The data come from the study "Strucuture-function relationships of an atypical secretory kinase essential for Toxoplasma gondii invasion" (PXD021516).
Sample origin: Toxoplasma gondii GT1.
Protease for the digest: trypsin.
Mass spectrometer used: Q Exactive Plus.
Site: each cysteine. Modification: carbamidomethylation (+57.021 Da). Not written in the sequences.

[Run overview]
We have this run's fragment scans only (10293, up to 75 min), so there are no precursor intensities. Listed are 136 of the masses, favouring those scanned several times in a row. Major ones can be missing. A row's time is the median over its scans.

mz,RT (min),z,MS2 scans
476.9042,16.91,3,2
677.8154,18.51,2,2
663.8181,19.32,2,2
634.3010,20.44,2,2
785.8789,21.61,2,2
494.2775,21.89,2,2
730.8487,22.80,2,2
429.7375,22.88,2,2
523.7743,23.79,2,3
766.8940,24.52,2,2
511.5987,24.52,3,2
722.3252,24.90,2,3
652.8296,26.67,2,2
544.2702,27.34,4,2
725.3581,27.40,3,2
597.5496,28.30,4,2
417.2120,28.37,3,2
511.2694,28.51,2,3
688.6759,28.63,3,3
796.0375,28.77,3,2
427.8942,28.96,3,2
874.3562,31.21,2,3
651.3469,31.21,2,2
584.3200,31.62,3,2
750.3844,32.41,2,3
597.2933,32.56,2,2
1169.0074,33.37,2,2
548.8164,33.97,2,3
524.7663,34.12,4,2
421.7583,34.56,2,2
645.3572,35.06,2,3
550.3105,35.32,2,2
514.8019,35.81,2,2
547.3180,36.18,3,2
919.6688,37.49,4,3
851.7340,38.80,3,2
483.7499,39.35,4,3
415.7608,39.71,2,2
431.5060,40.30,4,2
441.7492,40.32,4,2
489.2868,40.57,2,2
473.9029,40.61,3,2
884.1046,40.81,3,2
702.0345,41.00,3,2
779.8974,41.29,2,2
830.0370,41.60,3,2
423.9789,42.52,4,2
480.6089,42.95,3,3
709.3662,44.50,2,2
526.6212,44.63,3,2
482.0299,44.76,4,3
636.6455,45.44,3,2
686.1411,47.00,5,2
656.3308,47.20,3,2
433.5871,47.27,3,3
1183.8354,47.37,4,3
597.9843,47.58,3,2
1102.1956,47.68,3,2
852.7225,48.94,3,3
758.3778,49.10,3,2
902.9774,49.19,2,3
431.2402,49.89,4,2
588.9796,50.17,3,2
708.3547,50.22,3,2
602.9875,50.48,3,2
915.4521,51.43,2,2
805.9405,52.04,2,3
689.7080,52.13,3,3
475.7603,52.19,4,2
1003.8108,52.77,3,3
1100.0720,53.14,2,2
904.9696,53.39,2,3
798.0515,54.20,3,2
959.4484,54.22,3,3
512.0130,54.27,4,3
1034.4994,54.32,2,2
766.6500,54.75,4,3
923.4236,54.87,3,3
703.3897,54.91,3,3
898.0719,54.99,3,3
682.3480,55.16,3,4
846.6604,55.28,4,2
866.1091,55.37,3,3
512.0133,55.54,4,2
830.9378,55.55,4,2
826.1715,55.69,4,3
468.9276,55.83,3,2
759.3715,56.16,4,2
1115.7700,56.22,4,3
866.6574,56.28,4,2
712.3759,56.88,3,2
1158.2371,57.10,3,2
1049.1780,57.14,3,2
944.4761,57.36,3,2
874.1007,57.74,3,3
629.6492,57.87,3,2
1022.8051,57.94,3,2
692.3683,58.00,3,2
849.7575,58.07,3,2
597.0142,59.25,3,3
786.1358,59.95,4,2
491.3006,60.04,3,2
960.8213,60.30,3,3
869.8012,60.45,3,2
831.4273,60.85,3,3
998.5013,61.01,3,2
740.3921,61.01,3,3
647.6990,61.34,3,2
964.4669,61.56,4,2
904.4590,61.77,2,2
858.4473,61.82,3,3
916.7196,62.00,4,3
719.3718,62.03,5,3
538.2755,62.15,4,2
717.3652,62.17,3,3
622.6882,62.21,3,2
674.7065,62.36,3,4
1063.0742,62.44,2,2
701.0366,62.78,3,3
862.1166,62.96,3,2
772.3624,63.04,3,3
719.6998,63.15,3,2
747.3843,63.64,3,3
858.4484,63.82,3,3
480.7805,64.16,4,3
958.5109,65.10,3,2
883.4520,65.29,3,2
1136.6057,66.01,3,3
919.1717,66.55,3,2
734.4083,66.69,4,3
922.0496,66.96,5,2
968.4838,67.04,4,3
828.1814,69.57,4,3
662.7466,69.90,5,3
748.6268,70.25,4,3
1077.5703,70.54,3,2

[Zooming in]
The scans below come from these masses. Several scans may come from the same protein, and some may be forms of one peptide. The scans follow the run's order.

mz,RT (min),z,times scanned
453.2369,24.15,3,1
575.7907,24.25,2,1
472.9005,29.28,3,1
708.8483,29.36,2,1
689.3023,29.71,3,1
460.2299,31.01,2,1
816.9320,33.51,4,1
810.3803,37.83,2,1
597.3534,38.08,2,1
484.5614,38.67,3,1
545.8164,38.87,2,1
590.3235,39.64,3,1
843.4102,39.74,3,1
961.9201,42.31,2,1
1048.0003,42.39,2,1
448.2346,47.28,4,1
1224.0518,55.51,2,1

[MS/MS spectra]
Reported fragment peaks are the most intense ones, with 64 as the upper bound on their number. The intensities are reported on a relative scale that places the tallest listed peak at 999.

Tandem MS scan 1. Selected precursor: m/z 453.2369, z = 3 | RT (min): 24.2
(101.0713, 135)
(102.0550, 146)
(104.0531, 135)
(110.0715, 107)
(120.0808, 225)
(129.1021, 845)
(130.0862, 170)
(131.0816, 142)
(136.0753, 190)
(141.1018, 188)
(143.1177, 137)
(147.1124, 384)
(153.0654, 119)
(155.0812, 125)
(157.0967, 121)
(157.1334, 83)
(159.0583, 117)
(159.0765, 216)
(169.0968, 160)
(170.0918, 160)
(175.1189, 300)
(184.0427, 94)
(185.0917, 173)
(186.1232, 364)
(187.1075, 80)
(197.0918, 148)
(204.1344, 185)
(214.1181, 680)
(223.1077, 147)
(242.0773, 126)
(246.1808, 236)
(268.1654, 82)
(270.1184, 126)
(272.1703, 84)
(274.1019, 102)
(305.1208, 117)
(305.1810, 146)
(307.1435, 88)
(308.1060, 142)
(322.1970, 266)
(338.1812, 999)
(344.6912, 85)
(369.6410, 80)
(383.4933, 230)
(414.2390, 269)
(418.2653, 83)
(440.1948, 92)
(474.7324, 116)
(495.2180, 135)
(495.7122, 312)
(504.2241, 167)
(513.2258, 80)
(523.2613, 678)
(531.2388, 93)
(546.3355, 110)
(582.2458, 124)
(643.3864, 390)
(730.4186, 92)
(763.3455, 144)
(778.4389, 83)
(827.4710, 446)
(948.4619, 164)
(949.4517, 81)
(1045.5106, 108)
Likeliest peptide: VNVPGKDDDITGK
Chance of being right: 99%
Competing matches: -
Peak assignments:
ion	m/z
y1-H2O+	129.1021
y1-NH3+	130.0862
y1+	147.1124
a2+	186.1232
y2-NH3+	187.1075
b2-NH3+	197.0918
y2+	204.1344
b2+	214.1181
y3+	305.1810
y4+	418.2653
y9++	474.7324
int PGKDD	513.2258
y10++	523.2613
y7+	763.3455
y9+	948.4619
y10+	1045.5106

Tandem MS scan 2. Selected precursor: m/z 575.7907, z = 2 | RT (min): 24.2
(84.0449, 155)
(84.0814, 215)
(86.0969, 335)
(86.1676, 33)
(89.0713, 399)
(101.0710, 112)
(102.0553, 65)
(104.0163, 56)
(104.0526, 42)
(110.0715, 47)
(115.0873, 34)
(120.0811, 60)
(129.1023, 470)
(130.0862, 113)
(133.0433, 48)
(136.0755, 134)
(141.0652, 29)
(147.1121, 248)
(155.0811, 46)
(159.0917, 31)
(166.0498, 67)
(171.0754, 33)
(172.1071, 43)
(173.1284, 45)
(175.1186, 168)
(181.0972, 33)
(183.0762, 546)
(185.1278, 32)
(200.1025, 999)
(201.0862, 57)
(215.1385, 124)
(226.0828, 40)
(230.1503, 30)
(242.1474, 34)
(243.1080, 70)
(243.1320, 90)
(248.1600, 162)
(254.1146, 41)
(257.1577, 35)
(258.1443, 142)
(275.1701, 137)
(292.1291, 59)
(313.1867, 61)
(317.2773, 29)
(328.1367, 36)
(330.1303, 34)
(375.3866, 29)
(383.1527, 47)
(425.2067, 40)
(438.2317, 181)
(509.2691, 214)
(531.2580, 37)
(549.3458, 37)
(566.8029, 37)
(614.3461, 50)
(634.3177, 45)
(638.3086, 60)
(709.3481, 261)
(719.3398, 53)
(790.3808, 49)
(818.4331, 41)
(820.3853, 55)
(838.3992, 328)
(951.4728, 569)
Likeliest peptide: AQLEAEAYQK
Chance of being right: 99%
Competing matches: -
Peak assignments:
ion	m/z
immonium E-H2O	84.0449
immonium K-NH3	84.0814
immonium L/I	86.0969
immonium Q	101.0710
immonium E	102.0553
y1-H2O+	129.1023
y1-NH3+	130.0862
immonium Y	136.0755
y1+	147.1121
a2+	172.1071
b2-NH3+	183.0762
b2+	200.1025
int EA	201.0862
int LE-CO	215.1385
int QL	242.1474
int LE	243.1320
y2-H2O+	257.1577
y2-NH3+	258.1443
y2+	275.1701
int YQ	292.1291
b3+	313.1867
int EAE	330.1303
y3+	438.2317
y4+	509.2691
y9-H2O++	531.2580
y5+	638.3086
y6+	709.3481
y7-H2O+	820.3853
y8+	951.4728

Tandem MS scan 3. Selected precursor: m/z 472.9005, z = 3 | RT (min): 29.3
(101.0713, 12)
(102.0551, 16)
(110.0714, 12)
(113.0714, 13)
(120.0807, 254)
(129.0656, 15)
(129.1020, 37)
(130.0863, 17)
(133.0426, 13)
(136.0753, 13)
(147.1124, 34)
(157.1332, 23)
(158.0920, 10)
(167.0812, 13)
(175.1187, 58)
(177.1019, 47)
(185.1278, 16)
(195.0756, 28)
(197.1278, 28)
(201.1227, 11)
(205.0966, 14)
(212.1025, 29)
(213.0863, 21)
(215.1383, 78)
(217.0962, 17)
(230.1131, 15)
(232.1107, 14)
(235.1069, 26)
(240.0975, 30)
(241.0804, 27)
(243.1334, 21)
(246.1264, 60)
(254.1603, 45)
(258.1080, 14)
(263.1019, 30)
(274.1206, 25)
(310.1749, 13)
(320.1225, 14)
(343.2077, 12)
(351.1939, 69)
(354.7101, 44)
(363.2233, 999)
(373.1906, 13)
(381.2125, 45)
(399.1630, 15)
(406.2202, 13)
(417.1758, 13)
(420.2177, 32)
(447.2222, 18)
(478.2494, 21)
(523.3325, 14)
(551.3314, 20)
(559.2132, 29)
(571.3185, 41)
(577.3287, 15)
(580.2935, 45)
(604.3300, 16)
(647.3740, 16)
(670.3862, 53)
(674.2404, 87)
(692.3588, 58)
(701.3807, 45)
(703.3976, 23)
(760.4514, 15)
Likeliest peptide: QEGFDDPRPSLR
Chance of being right: 90%
Competing matches: -
Peak assignments:
ion	m/z
a1+	101.0713
immonium E	102.0551
immonium F	120.0807
y1-NH3+	158.0920
y1+	175.1187
int GF-CO	177.1019
int SL	201.1227
int GF	205.0966
int DP	213.0863
a2+	230.1131
int FD-CO	235.1069
b2-H2O+	240.0975
b2-NH3+	241.0804
int PR	254.1603
b2+	258.1080
int FD	263.1019
int GFD	320.1225
y6-NH3++	354.7101
y6++	363.2233
y8++	478.2494
int PRPSL	551.3314
b5-H2O+	559.2132
y10++	580.2935
b6-H2O+	674.2404

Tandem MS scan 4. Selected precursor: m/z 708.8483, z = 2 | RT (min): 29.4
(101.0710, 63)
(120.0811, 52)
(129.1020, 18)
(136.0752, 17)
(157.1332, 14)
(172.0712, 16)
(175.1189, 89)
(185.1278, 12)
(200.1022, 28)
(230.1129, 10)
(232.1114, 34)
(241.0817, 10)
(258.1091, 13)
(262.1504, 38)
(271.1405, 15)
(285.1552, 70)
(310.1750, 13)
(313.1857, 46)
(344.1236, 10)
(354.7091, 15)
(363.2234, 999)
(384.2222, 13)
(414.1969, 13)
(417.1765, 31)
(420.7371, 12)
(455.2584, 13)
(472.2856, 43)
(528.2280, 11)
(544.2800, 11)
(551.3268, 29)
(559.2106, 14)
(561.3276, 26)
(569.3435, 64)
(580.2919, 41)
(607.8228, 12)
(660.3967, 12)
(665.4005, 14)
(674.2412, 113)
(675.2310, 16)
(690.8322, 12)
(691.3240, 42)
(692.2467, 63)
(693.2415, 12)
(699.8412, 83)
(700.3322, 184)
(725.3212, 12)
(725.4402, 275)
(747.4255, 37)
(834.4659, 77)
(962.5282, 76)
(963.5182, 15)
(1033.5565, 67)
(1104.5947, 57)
Same neutral mass as scan 3, in a different charge state and at about the same time. Recurring here: scan 3's b2+, y1+, y6++ and y10++.
Likeliest peptide: QEGFDDPRPSLR
Chance of being right: 90%
Competing matches: -
Peak assignments:
ion	m/z
a1+	101.0710
immonium F	120.0811
y1+	175.1189
a2+	230.1129
b2-NH3+	241.0817
b2+	258.1091
y6-NH3++	354.7091
y6++	363.2234
y7++	420.7371
y4-NH3+	455.2584
y4+	472.2856
int PRPSL	551.3268
b5-H2O+	559.2106
y10++	580.2919
b6-H2O+	674.2412
b6-NH3+	675.2310
b6+	692.2467
parent-H2O++	699.8412
parent-NH3++	700.3322
y6+	725.4402

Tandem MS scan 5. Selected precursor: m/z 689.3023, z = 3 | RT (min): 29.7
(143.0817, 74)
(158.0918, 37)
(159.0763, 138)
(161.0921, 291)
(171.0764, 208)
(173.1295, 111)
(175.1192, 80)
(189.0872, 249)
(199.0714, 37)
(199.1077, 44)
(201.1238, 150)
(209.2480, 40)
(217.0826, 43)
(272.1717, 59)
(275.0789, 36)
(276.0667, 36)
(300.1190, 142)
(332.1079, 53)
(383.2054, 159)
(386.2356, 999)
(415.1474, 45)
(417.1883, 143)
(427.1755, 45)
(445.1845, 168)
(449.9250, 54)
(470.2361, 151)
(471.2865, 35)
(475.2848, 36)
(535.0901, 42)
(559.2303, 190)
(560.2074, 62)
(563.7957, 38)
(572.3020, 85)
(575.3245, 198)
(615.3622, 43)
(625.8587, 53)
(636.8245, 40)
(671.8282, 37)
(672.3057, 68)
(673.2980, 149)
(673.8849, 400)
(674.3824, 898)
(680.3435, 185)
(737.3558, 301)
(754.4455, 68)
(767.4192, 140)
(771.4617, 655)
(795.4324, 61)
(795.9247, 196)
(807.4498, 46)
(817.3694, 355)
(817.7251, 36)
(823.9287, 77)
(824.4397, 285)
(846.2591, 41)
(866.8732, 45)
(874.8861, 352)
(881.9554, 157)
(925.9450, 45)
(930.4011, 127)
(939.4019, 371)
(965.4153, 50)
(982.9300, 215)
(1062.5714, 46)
Likeliest peptide: TSEDCNSEQEDPFVRPR
Chance of being right: 99%
Competing matches: -
Peak assignments:
ion	m/z
y1-NH3+	158.0918
a2+	161.0921
b2-H2O+	171.0764
y1+	175.1192
b2+	189.0872
int SE-H2O	199.0714
int SE	217.0826
y2+	272.1717
int CN	275.0789
int DC	276.0667
b3-H2O+	300.1190
int SED	332.1079
y6++	386.2356
b4-H2O+	415.1474
y9-NH3++	563.7957
y9++	572.3020
y10++	636.8245
y11-NH3++	671.8282
y11++	680.3435
y12++	737.3558
y6-NH3+	754.4455
y6+	771.4617
y13++	817.3694
y14++	874.8861
y15-H2O++	930.4011
y15++	939.4019
y16++	982.9300

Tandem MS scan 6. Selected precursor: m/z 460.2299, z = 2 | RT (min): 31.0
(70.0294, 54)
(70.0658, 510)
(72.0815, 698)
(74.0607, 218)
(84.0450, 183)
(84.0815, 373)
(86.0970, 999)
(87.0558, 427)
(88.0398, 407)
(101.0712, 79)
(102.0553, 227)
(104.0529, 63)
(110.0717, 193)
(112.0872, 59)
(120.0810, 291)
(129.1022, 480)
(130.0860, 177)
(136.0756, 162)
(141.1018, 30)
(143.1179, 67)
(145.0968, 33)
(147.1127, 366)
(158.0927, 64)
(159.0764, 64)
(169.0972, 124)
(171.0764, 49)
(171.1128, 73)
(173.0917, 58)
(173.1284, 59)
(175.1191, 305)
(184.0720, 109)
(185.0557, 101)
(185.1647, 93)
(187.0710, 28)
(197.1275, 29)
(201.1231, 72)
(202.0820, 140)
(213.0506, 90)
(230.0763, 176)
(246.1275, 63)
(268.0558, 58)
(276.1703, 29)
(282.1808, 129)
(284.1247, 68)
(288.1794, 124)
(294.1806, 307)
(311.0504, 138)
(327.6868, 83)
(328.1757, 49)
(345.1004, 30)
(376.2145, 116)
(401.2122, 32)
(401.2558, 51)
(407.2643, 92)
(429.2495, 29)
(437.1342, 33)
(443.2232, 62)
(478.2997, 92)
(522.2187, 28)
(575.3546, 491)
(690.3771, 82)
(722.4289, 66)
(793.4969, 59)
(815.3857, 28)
Likeliest peptide: NDDPALFK
Chance of being right: 99%
Competing matches: -
Peak assignments:
ion	m/z
immonium P	70.0658
immonium K-NH3	84.0815
immonium L/I	86.0970
a1+	87.0558
immonium D	88.0398
immonium F	120.0810
y1-H2O+	129.1022
y1-NH3+	130.0860
int PA-CO	141.1018
y1+	147.1127
int PA	169.0972
a2+	202.0820
b2-NH3+	213.0506
b2+	230.0763
y2-H2O+	276.1703
int PAL	282.1808
int DPA	284.1247
y5++	288.1794
y2+	294.1806
b3+	345.1004
y3+	407.2643
int PALF	429.2495
y4+	478.2997
y5+	575.3546
y6+	690.3771

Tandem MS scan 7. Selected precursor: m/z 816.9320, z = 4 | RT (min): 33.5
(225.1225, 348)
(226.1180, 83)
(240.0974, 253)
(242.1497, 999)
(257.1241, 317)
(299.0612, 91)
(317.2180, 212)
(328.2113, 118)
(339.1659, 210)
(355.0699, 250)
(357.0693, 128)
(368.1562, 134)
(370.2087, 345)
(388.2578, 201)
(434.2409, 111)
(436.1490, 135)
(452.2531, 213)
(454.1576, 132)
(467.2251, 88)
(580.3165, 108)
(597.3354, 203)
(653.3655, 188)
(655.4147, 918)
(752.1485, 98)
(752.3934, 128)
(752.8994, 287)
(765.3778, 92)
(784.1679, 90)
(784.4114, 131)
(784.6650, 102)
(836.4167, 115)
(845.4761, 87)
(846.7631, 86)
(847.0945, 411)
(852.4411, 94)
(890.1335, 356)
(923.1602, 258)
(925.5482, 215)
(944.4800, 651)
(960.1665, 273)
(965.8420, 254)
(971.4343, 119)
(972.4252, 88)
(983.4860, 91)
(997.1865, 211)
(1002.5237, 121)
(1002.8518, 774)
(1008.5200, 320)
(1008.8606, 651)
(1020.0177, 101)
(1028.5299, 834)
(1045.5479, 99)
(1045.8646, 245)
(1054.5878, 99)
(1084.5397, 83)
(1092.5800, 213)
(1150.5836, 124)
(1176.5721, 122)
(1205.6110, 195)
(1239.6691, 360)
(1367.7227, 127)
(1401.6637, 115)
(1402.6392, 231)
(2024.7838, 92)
Likeliest peptide: LQQQVLQQDKPAPSQAHQGQEGNVPAVAGIK
Chance of being right: 99%
Competing matches: -
Peak assignments:
ion	m/z
b2-NH3+	225.1225
b2+	242.1497
int QQ	257.1241
y3+	317.2180
y7++	328.2113
b3+	370.2087
y4+	388.2578
b5-NH3+	580.3165
b5+	597.3354
y7+	655.4147
y15++	752.8994
y17++	852.4411
y26+++	890.1335
y27+++	923.1602
y10+	925.5482
y19++	944.4800
y28+++	965.8420
b29+++	1002.5237
y29+++	1008.5200
y29+++ isotope	1008.8606
y21-NH3++	1020.0177
y21++	1028.5299
y11+	1054.5878
y22++	1092.5800
y24-NH3++	1205.6110
y13+	1239.6691
y14+	1367.7227

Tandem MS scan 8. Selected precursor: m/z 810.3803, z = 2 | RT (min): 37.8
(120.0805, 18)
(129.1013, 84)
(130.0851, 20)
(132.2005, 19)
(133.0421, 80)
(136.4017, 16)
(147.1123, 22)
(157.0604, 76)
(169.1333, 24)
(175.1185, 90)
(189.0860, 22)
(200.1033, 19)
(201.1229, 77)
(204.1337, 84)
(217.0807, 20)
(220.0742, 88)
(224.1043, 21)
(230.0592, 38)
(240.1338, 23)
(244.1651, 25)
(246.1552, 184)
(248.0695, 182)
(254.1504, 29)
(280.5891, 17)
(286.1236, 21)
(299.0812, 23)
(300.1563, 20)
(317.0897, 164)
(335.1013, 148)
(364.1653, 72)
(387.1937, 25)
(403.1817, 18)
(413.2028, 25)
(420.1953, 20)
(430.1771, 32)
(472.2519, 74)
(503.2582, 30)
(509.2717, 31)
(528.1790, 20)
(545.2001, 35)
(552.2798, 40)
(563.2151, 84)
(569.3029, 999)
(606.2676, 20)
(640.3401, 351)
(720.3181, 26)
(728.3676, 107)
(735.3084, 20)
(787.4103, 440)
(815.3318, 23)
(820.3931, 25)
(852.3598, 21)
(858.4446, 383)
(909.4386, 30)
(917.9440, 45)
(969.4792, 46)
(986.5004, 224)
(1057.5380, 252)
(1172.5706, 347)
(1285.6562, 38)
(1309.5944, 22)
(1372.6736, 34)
Likeliest peptide: CSSLDAQAFAPPEAR
Chance of being right: 99%
Competing matches: -
Peak assignments:
ion	m/z
immonium F	120.0805
a1+	133.0421
y1+	175.1185
int AQ	200.1033
int SL	201.1229
a2+	220.0742
b2-H2O+	230.0592
y2+	246.1552
b2+	248.0695
int LDA	300.1563
b3-H2O+	317.0897
b3+	335.1013
int SSLD	403.1817
b4-H2O+	430.1771
y4+	472.2519
b5-H2O+	545.2001
y5-NH3+	552.2798
b5+	563.2151
y5+	569.3029
y6+	640.3401
y7+	787.4103
b8-H2O+	815.3318
y8+	858.4446
y9-NH3+	969.4792
y9+	986.5004
y10+	1057.5380
y11+	1172.5706
y12+	1285.6562
y13+	1372.6736

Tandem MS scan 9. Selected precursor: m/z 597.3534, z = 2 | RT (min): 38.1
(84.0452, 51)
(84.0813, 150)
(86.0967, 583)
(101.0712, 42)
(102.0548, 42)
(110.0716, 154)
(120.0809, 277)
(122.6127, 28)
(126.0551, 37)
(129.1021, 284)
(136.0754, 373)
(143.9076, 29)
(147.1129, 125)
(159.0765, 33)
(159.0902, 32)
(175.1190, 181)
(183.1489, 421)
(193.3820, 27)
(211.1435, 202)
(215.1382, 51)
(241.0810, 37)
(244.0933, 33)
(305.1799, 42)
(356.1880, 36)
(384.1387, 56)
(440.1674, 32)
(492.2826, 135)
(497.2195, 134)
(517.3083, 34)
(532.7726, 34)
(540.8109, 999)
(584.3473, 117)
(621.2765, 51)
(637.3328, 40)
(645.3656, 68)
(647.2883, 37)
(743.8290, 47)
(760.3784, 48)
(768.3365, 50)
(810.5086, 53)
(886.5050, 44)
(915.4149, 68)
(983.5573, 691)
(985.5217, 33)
Likeliest peptide: LPPLQQLTQR
Chance of being right: 99%
Competing matches: -
Peak assignments:
ion	m/z
immonium Q-NH3	84.0452
immonium L/I	86.0967
immonium Q	101.0712
y1+	175.1190
a2+	183.1489
b2+	211.1435
int LT	215.1382
y8++	492.2826
y4+	517.3083
y9++	540.8109
y5+	645.3656
y7+	886.5050
y8+	983.5573

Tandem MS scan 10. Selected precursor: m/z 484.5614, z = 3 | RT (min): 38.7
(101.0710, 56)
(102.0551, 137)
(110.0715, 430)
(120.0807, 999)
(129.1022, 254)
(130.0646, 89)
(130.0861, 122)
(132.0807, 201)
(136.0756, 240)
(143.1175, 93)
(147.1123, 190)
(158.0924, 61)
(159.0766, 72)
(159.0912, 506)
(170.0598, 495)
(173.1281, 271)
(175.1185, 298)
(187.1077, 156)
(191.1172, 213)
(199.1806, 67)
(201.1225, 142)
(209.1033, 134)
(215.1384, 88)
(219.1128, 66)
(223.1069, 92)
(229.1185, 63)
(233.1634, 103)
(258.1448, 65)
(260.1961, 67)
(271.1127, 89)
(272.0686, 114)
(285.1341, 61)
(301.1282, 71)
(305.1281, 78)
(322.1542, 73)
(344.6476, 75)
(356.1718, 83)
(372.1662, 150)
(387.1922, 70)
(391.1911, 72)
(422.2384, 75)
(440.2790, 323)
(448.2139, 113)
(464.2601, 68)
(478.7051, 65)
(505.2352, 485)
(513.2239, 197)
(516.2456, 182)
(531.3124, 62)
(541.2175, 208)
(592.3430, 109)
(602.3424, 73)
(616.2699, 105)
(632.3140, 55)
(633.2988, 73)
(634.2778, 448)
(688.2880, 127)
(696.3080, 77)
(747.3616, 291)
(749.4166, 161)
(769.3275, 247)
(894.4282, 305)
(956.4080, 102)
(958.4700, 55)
Likeliest peptide: WYAHFLEGGSER
Chance of being right: 99%
Competing matches: -
Peak assignments:
ion	m/z
immonium E	102.0551
immonium H	110.0715
immonium F	120.0807
immonium Y	136.0756
y1-NH3+	158.0924
immonium W	159.0912
y1+	175.1185
int AH	209.1033
int HF	285.1341
a2+	322.1542
int AHF	356.1718
int YAH	372.1662
y3+	391.1911
y4+	448.2139
y5+	505.2352
y9++	516.2456
y6-H2O+	616.2699
y11++	633.2988
y6+	634.2778
y7+	747.3616
y8+	894.4282

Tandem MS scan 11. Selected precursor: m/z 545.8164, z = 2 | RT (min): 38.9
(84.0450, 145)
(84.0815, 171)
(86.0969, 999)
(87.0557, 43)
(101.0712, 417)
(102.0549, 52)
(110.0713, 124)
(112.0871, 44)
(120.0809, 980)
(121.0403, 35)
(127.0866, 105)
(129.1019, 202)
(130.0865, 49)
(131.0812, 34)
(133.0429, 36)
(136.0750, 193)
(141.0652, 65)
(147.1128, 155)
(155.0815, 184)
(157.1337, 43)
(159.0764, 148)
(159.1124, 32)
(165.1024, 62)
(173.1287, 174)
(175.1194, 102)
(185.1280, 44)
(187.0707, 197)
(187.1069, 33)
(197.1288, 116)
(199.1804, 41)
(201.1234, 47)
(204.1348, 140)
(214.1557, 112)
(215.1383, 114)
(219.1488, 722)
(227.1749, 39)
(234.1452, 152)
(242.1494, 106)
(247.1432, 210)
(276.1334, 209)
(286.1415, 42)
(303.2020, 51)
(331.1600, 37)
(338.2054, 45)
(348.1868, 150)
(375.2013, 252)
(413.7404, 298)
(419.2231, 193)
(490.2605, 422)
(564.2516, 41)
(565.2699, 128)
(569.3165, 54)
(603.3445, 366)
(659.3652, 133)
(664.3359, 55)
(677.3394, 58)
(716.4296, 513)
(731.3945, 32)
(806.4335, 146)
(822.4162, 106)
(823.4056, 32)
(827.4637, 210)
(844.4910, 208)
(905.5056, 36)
Likeliest peptide: VFQLLAANSK
Chance of being right: 99%
Competing matches: -
Peak assignments:
ion	m/z
immonium Q-NH3	84.0450
immonium K-NH3	84.0815
immonium L/I	86.0969
immonium N	87.0557
immonium Q	101.0712
immonium F	120.0809
y1-H2O+	129.1019
y1-NH3+	130.0865
y1+	147.1128
int LA-CO	157.1337
int LA	185.1280
int LL-CO	199.1804
int QL-CO	214.1557
a2+	219.1488
int LL	227.1749
y2+	234.1452
int QL	242.1494
b2+	247.1432
int FQ	276.1334
y3-NH3+	331.1600
y3+	348.1868
b3+	375.2013
y8-H2O++	413.7404
y4+	419.2231
y5+	490.2605
y6+	603.3445
y7+	716.4296
y8-NH3+	827.4637
y8+	844.4910

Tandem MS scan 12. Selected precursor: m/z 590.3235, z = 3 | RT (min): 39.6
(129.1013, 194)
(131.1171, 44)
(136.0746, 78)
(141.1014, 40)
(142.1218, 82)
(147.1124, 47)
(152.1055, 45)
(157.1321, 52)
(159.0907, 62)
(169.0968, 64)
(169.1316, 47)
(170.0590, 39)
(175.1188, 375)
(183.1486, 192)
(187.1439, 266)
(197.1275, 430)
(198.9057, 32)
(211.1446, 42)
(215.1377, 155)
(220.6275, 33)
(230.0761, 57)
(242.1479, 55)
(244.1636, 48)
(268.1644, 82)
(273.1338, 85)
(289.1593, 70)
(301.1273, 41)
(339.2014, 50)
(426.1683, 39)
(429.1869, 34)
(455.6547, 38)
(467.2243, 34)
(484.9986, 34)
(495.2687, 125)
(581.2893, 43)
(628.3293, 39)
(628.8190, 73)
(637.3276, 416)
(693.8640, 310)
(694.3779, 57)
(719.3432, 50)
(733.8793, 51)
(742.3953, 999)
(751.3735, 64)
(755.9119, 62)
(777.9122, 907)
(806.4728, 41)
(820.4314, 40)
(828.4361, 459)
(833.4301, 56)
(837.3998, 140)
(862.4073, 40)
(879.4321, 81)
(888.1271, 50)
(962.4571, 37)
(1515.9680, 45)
Likeliest peptide: LTAPIQVLRDEETQR
Chance of being right: 99%
Competing matches: -
Peak assignments:
ion	m/z
int AP-CO	141.1014
int AP	169.0968
y1+	175.1188
int PI-CO	183.1486
a2+	187.1439
b2-H2O+	197.1275
int PI	211.1446
b2+	215.1377
int IQ	242.1479
b3-H2O+	268.1644
int PIQ	339.2014
y7++	467.2243
y12+++	495.2687
y10-H2O++	628.3293
y10-NH3++	628.8190
y10++	637.3276
y11++	693.8640
y12-NH3++	733.8793
y12++	742.3953
y13++	777.9122
y14++	828.4361

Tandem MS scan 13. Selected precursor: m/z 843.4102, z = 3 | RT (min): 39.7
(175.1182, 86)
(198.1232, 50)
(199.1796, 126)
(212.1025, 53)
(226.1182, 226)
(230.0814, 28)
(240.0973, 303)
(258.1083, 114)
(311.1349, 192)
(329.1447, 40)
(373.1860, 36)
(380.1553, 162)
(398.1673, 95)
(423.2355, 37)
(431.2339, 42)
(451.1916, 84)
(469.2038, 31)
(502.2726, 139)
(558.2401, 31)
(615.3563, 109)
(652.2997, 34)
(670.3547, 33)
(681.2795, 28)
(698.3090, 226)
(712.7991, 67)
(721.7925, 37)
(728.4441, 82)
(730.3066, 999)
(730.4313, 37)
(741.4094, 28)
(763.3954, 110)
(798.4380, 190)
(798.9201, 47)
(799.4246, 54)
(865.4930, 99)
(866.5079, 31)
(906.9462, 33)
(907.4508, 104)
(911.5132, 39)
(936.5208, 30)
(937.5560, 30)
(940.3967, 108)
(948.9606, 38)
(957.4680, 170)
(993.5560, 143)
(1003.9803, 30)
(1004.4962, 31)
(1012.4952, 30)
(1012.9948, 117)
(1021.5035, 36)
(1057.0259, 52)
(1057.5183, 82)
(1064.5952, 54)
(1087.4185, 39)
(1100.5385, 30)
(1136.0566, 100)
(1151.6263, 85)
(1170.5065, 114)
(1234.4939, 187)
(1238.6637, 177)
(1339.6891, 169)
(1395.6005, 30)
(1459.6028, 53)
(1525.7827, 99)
Likeliest peptide: EQASAQTESAWTSSAGAHLLAQQR
Chance of being right: 99%
Competing matches: -
Peak assignments:
ion	m/z
y1+	175.1182
b2-H2O+	240.0973
b2+	258.1083
b3-H2O+	311.1349
b3+	329.1447
b4-H2O+	398.1673
y3+	431.2339
b5-H2O+	469.2038
y4+	502.2726
y5+	615.3563
y13++	670.3547
b7-H2O+	698.3090
y6+	728.4441
y14++	763.3954
y15++	798.9201
y15++ isotope	799.4246
y7+	865.4930
y17++	906.9462
y18-NH3++	948.9606
y18++	957.4680
y9+	993.5560
y19-H2O++	1012.4952
y19-NH3++	1012.9948
y19++	1021.5035
y20++	1057.0259
y20++ isotope	1057.5183
y10+	1064.5952
y21++	1100.5385
y22++	1136.0566
y11+	1151.6263
y12+	1238.6637
y13+	1339.6891
y14+	1525.7827

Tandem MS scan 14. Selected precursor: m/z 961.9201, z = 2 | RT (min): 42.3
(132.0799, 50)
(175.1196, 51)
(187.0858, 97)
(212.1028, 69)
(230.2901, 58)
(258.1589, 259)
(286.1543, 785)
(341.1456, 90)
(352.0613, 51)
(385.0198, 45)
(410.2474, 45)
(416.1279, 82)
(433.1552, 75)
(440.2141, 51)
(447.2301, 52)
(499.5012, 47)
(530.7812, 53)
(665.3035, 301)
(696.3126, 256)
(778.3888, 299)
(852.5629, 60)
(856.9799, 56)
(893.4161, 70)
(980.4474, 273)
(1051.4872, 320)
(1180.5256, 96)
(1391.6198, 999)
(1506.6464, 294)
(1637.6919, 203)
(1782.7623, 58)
Likeliest peptide: VWMDPNEASDISMANSR
Chance of being right: 99%
Competing matches: -
Peak assignments:
ion	m/z
y1+	175.1196
int PN	212.1028
a2+	258.1589
b2+	286.1543
int PNE	341.1456
int WMD	433.1552
y4+	447.2301
y6+	665.3035
y13++	696.3126
y7+	778.3888
y8+	893.4161
y9+	980.4474
y10+	1051.4872
y11+	1180.5256
y13+	1391.6198
y14+	1506.6464
y15+	1637.6919

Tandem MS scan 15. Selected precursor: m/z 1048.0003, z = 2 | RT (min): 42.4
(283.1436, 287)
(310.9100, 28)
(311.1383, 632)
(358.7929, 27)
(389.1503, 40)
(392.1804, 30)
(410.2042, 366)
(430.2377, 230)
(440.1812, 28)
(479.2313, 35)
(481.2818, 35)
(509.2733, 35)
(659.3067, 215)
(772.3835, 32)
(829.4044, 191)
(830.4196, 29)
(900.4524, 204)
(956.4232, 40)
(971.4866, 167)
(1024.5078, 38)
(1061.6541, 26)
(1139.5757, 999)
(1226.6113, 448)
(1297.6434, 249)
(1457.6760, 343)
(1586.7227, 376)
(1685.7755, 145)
Likeliest peptide: YFVVECASPAAAGIGGDSARP
Chance of being right: 99%
Competing matches: -
Peak assignments:
ion	m/z
a2+	283.1436
b2+	311.1383
int VEC	389.1503
b3+	410.2042
y4+	430.2377
a4+	481.2818
b4+	509.2733
y7+	659.3067
y8+	772.3835
y9+	829.4044
y10+	900.4524
b8+	956.4232
y11+	971.4866
y12-H2O+	1024.5078
y13+	1139.5757
y14+	1226.6113
y15+	1297.6434
y16+	1457.6760
y17+	1586.7227
y18+	1685.7755

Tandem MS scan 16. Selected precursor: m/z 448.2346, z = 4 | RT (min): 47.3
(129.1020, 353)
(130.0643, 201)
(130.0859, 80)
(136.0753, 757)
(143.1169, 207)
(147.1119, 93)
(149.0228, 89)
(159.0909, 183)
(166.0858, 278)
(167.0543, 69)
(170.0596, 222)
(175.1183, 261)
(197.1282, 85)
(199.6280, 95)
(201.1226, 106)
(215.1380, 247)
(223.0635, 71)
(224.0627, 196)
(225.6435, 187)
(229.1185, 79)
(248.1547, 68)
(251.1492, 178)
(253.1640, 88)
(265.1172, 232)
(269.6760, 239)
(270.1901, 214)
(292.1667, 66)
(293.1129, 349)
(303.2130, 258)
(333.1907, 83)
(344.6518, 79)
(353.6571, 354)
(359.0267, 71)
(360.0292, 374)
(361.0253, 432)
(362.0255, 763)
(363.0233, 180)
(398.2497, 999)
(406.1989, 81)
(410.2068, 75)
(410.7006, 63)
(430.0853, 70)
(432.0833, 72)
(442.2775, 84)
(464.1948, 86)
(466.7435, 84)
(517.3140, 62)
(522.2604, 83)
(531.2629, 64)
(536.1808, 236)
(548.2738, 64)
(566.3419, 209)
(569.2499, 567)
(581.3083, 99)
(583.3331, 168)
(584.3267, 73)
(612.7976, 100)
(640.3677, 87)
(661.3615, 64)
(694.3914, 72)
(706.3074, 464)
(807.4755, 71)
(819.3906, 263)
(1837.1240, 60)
Likeliest peptide: IRQPAYEILHSFCR
Chance of being right: 99%
Competing matches: -
Peak assignments:
ion	m/z
immonium Y	136.0753
y1+	175.1183
b3++	199.6280
b4++	248.1547
b2-NH3+	253.1640
b2+	270.1901
y5-H2O++	344.6518
y5++	353.6571
b3+	398.2497
int YEI	406.1989
y7++	466.7435
y8-H2O++	522.2604
y8++	531.2629
b5+	566.3419
y4+	569.2499
y9++	612.7976
y5+	706.3074
y6+	819.3906

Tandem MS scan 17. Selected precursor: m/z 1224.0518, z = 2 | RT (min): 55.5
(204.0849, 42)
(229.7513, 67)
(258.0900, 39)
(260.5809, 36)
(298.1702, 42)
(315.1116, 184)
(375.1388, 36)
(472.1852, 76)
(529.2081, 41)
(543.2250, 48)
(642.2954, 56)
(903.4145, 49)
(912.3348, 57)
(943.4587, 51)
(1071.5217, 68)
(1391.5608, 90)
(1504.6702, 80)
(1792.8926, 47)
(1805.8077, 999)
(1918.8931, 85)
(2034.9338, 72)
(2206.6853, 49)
Likeliest peptide: GPCVDLPGFLCCGASGNSYFLR
Chance of being right: 90%
Competing matches: -
Peak assignments:
ion	m/z
int PC	258.0900
b3+	315.1116
int PCVD	472.1852
b5+	529.2081
b6+	642.2954
y16++	903.4145
y8+	943.4587
y10+	1071.5217
y13+	1504.6702
y16+	1805.8077
y17+	1918.8931

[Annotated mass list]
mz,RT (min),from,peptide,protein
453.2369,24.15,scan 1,VNVPGKDDDITGK,"ATPase, AAA family protein (S7W4G4)"
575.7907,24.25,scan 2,AQLEAEAYQK,"ATPase, AAA family protein (S7W4G4)"
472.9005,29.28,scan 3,QEGFDDPRPSLR,Glideosome-associated protein with multiple-membrane spans GAPM3 (A0A125YP90)
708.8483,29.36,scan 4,QEGFDDPRPSLR,Glideosome-associated protein with multiple-membrane spans GAPM3 (A0A125YP90)
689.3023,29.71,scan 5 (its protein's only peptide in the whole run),TSEDCNSEQEDPFVRPR,Phosphotransferase enzyme family protein (A0A125YIW2) (rests on one peptide)
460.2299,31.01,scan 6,NDDPALFK,Uncharacterized protein (S7WBE3)
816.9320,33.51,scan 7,LQQQVLQQDKPAPSQAHQGQEGNVPAVAGIK,Uncharacterized protein (S7WBE3)
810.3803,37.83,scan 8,CSSLDAQAFAPPEAR,Uncharacterized protein (S7WBE3)
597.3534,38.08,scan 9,LPPLQQLTQR,Uncharacterized protein (S7WBE3)
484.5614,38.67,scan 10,WYAHFLEGGSER,Glideosome-associated protein with multiple-membrane spans GAPM3 (A0A125YP90)
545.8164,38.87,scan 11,VFQLLAANSK,Uncharacterized protein (S7WBE3)
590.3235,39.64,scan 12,LTAPIQVLRDEETQR,Uncharacterized protein (S7WBE3)
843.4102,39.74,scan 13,EQASAQTESAWTSSAGAHLLAQQR,Uncharacterized protein (S7WBE3)
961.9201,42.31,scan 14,VWMDPNEASDISMANSR,Ribosomal protein RPL19 (A0A125YMW0)
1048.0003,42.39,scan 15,YFVVECASPAAAGIGGDSARP,Uncharacterized protein (S7WBE3)
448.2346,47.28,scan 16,IRQPAYEILHSFCR,Uncharacterized protein (S7WBE3)
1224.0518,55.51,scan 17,GPCVDLPGFLCCGASGNSYFLR,Glideosome-associated protein with multiple-membrane spans GAPM3 (A0A125YP90)

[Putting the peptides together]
- Scans 1 and 2: 2 peptides of ATPase, AAA family protein (TGGT1_234420, S7W4G4). These scans cover residues 23-35 and 120-129 of its 588 residues.
- Scans 3, 4, 10 and 17: 3 peptides of Glideosome-associated protein with multiple-membrane spans GAPM3 (TGGT1_271970, A0A125YP90). These scans cover residues 7-40 and 154-165 of its 310 residues.
- Scans 6, 7, 8, 9, 11, 12, 13, 15 and 16: 9 peptides of Uncharacterized protein (TGGT1_235160, S7WBE3). These scans cover residues 308-322, 414-421, 646-676, 777-800, 833-847, 1023-1032, 1223-1232, 1312-1325 and 1525-1545 of its 1545 residues.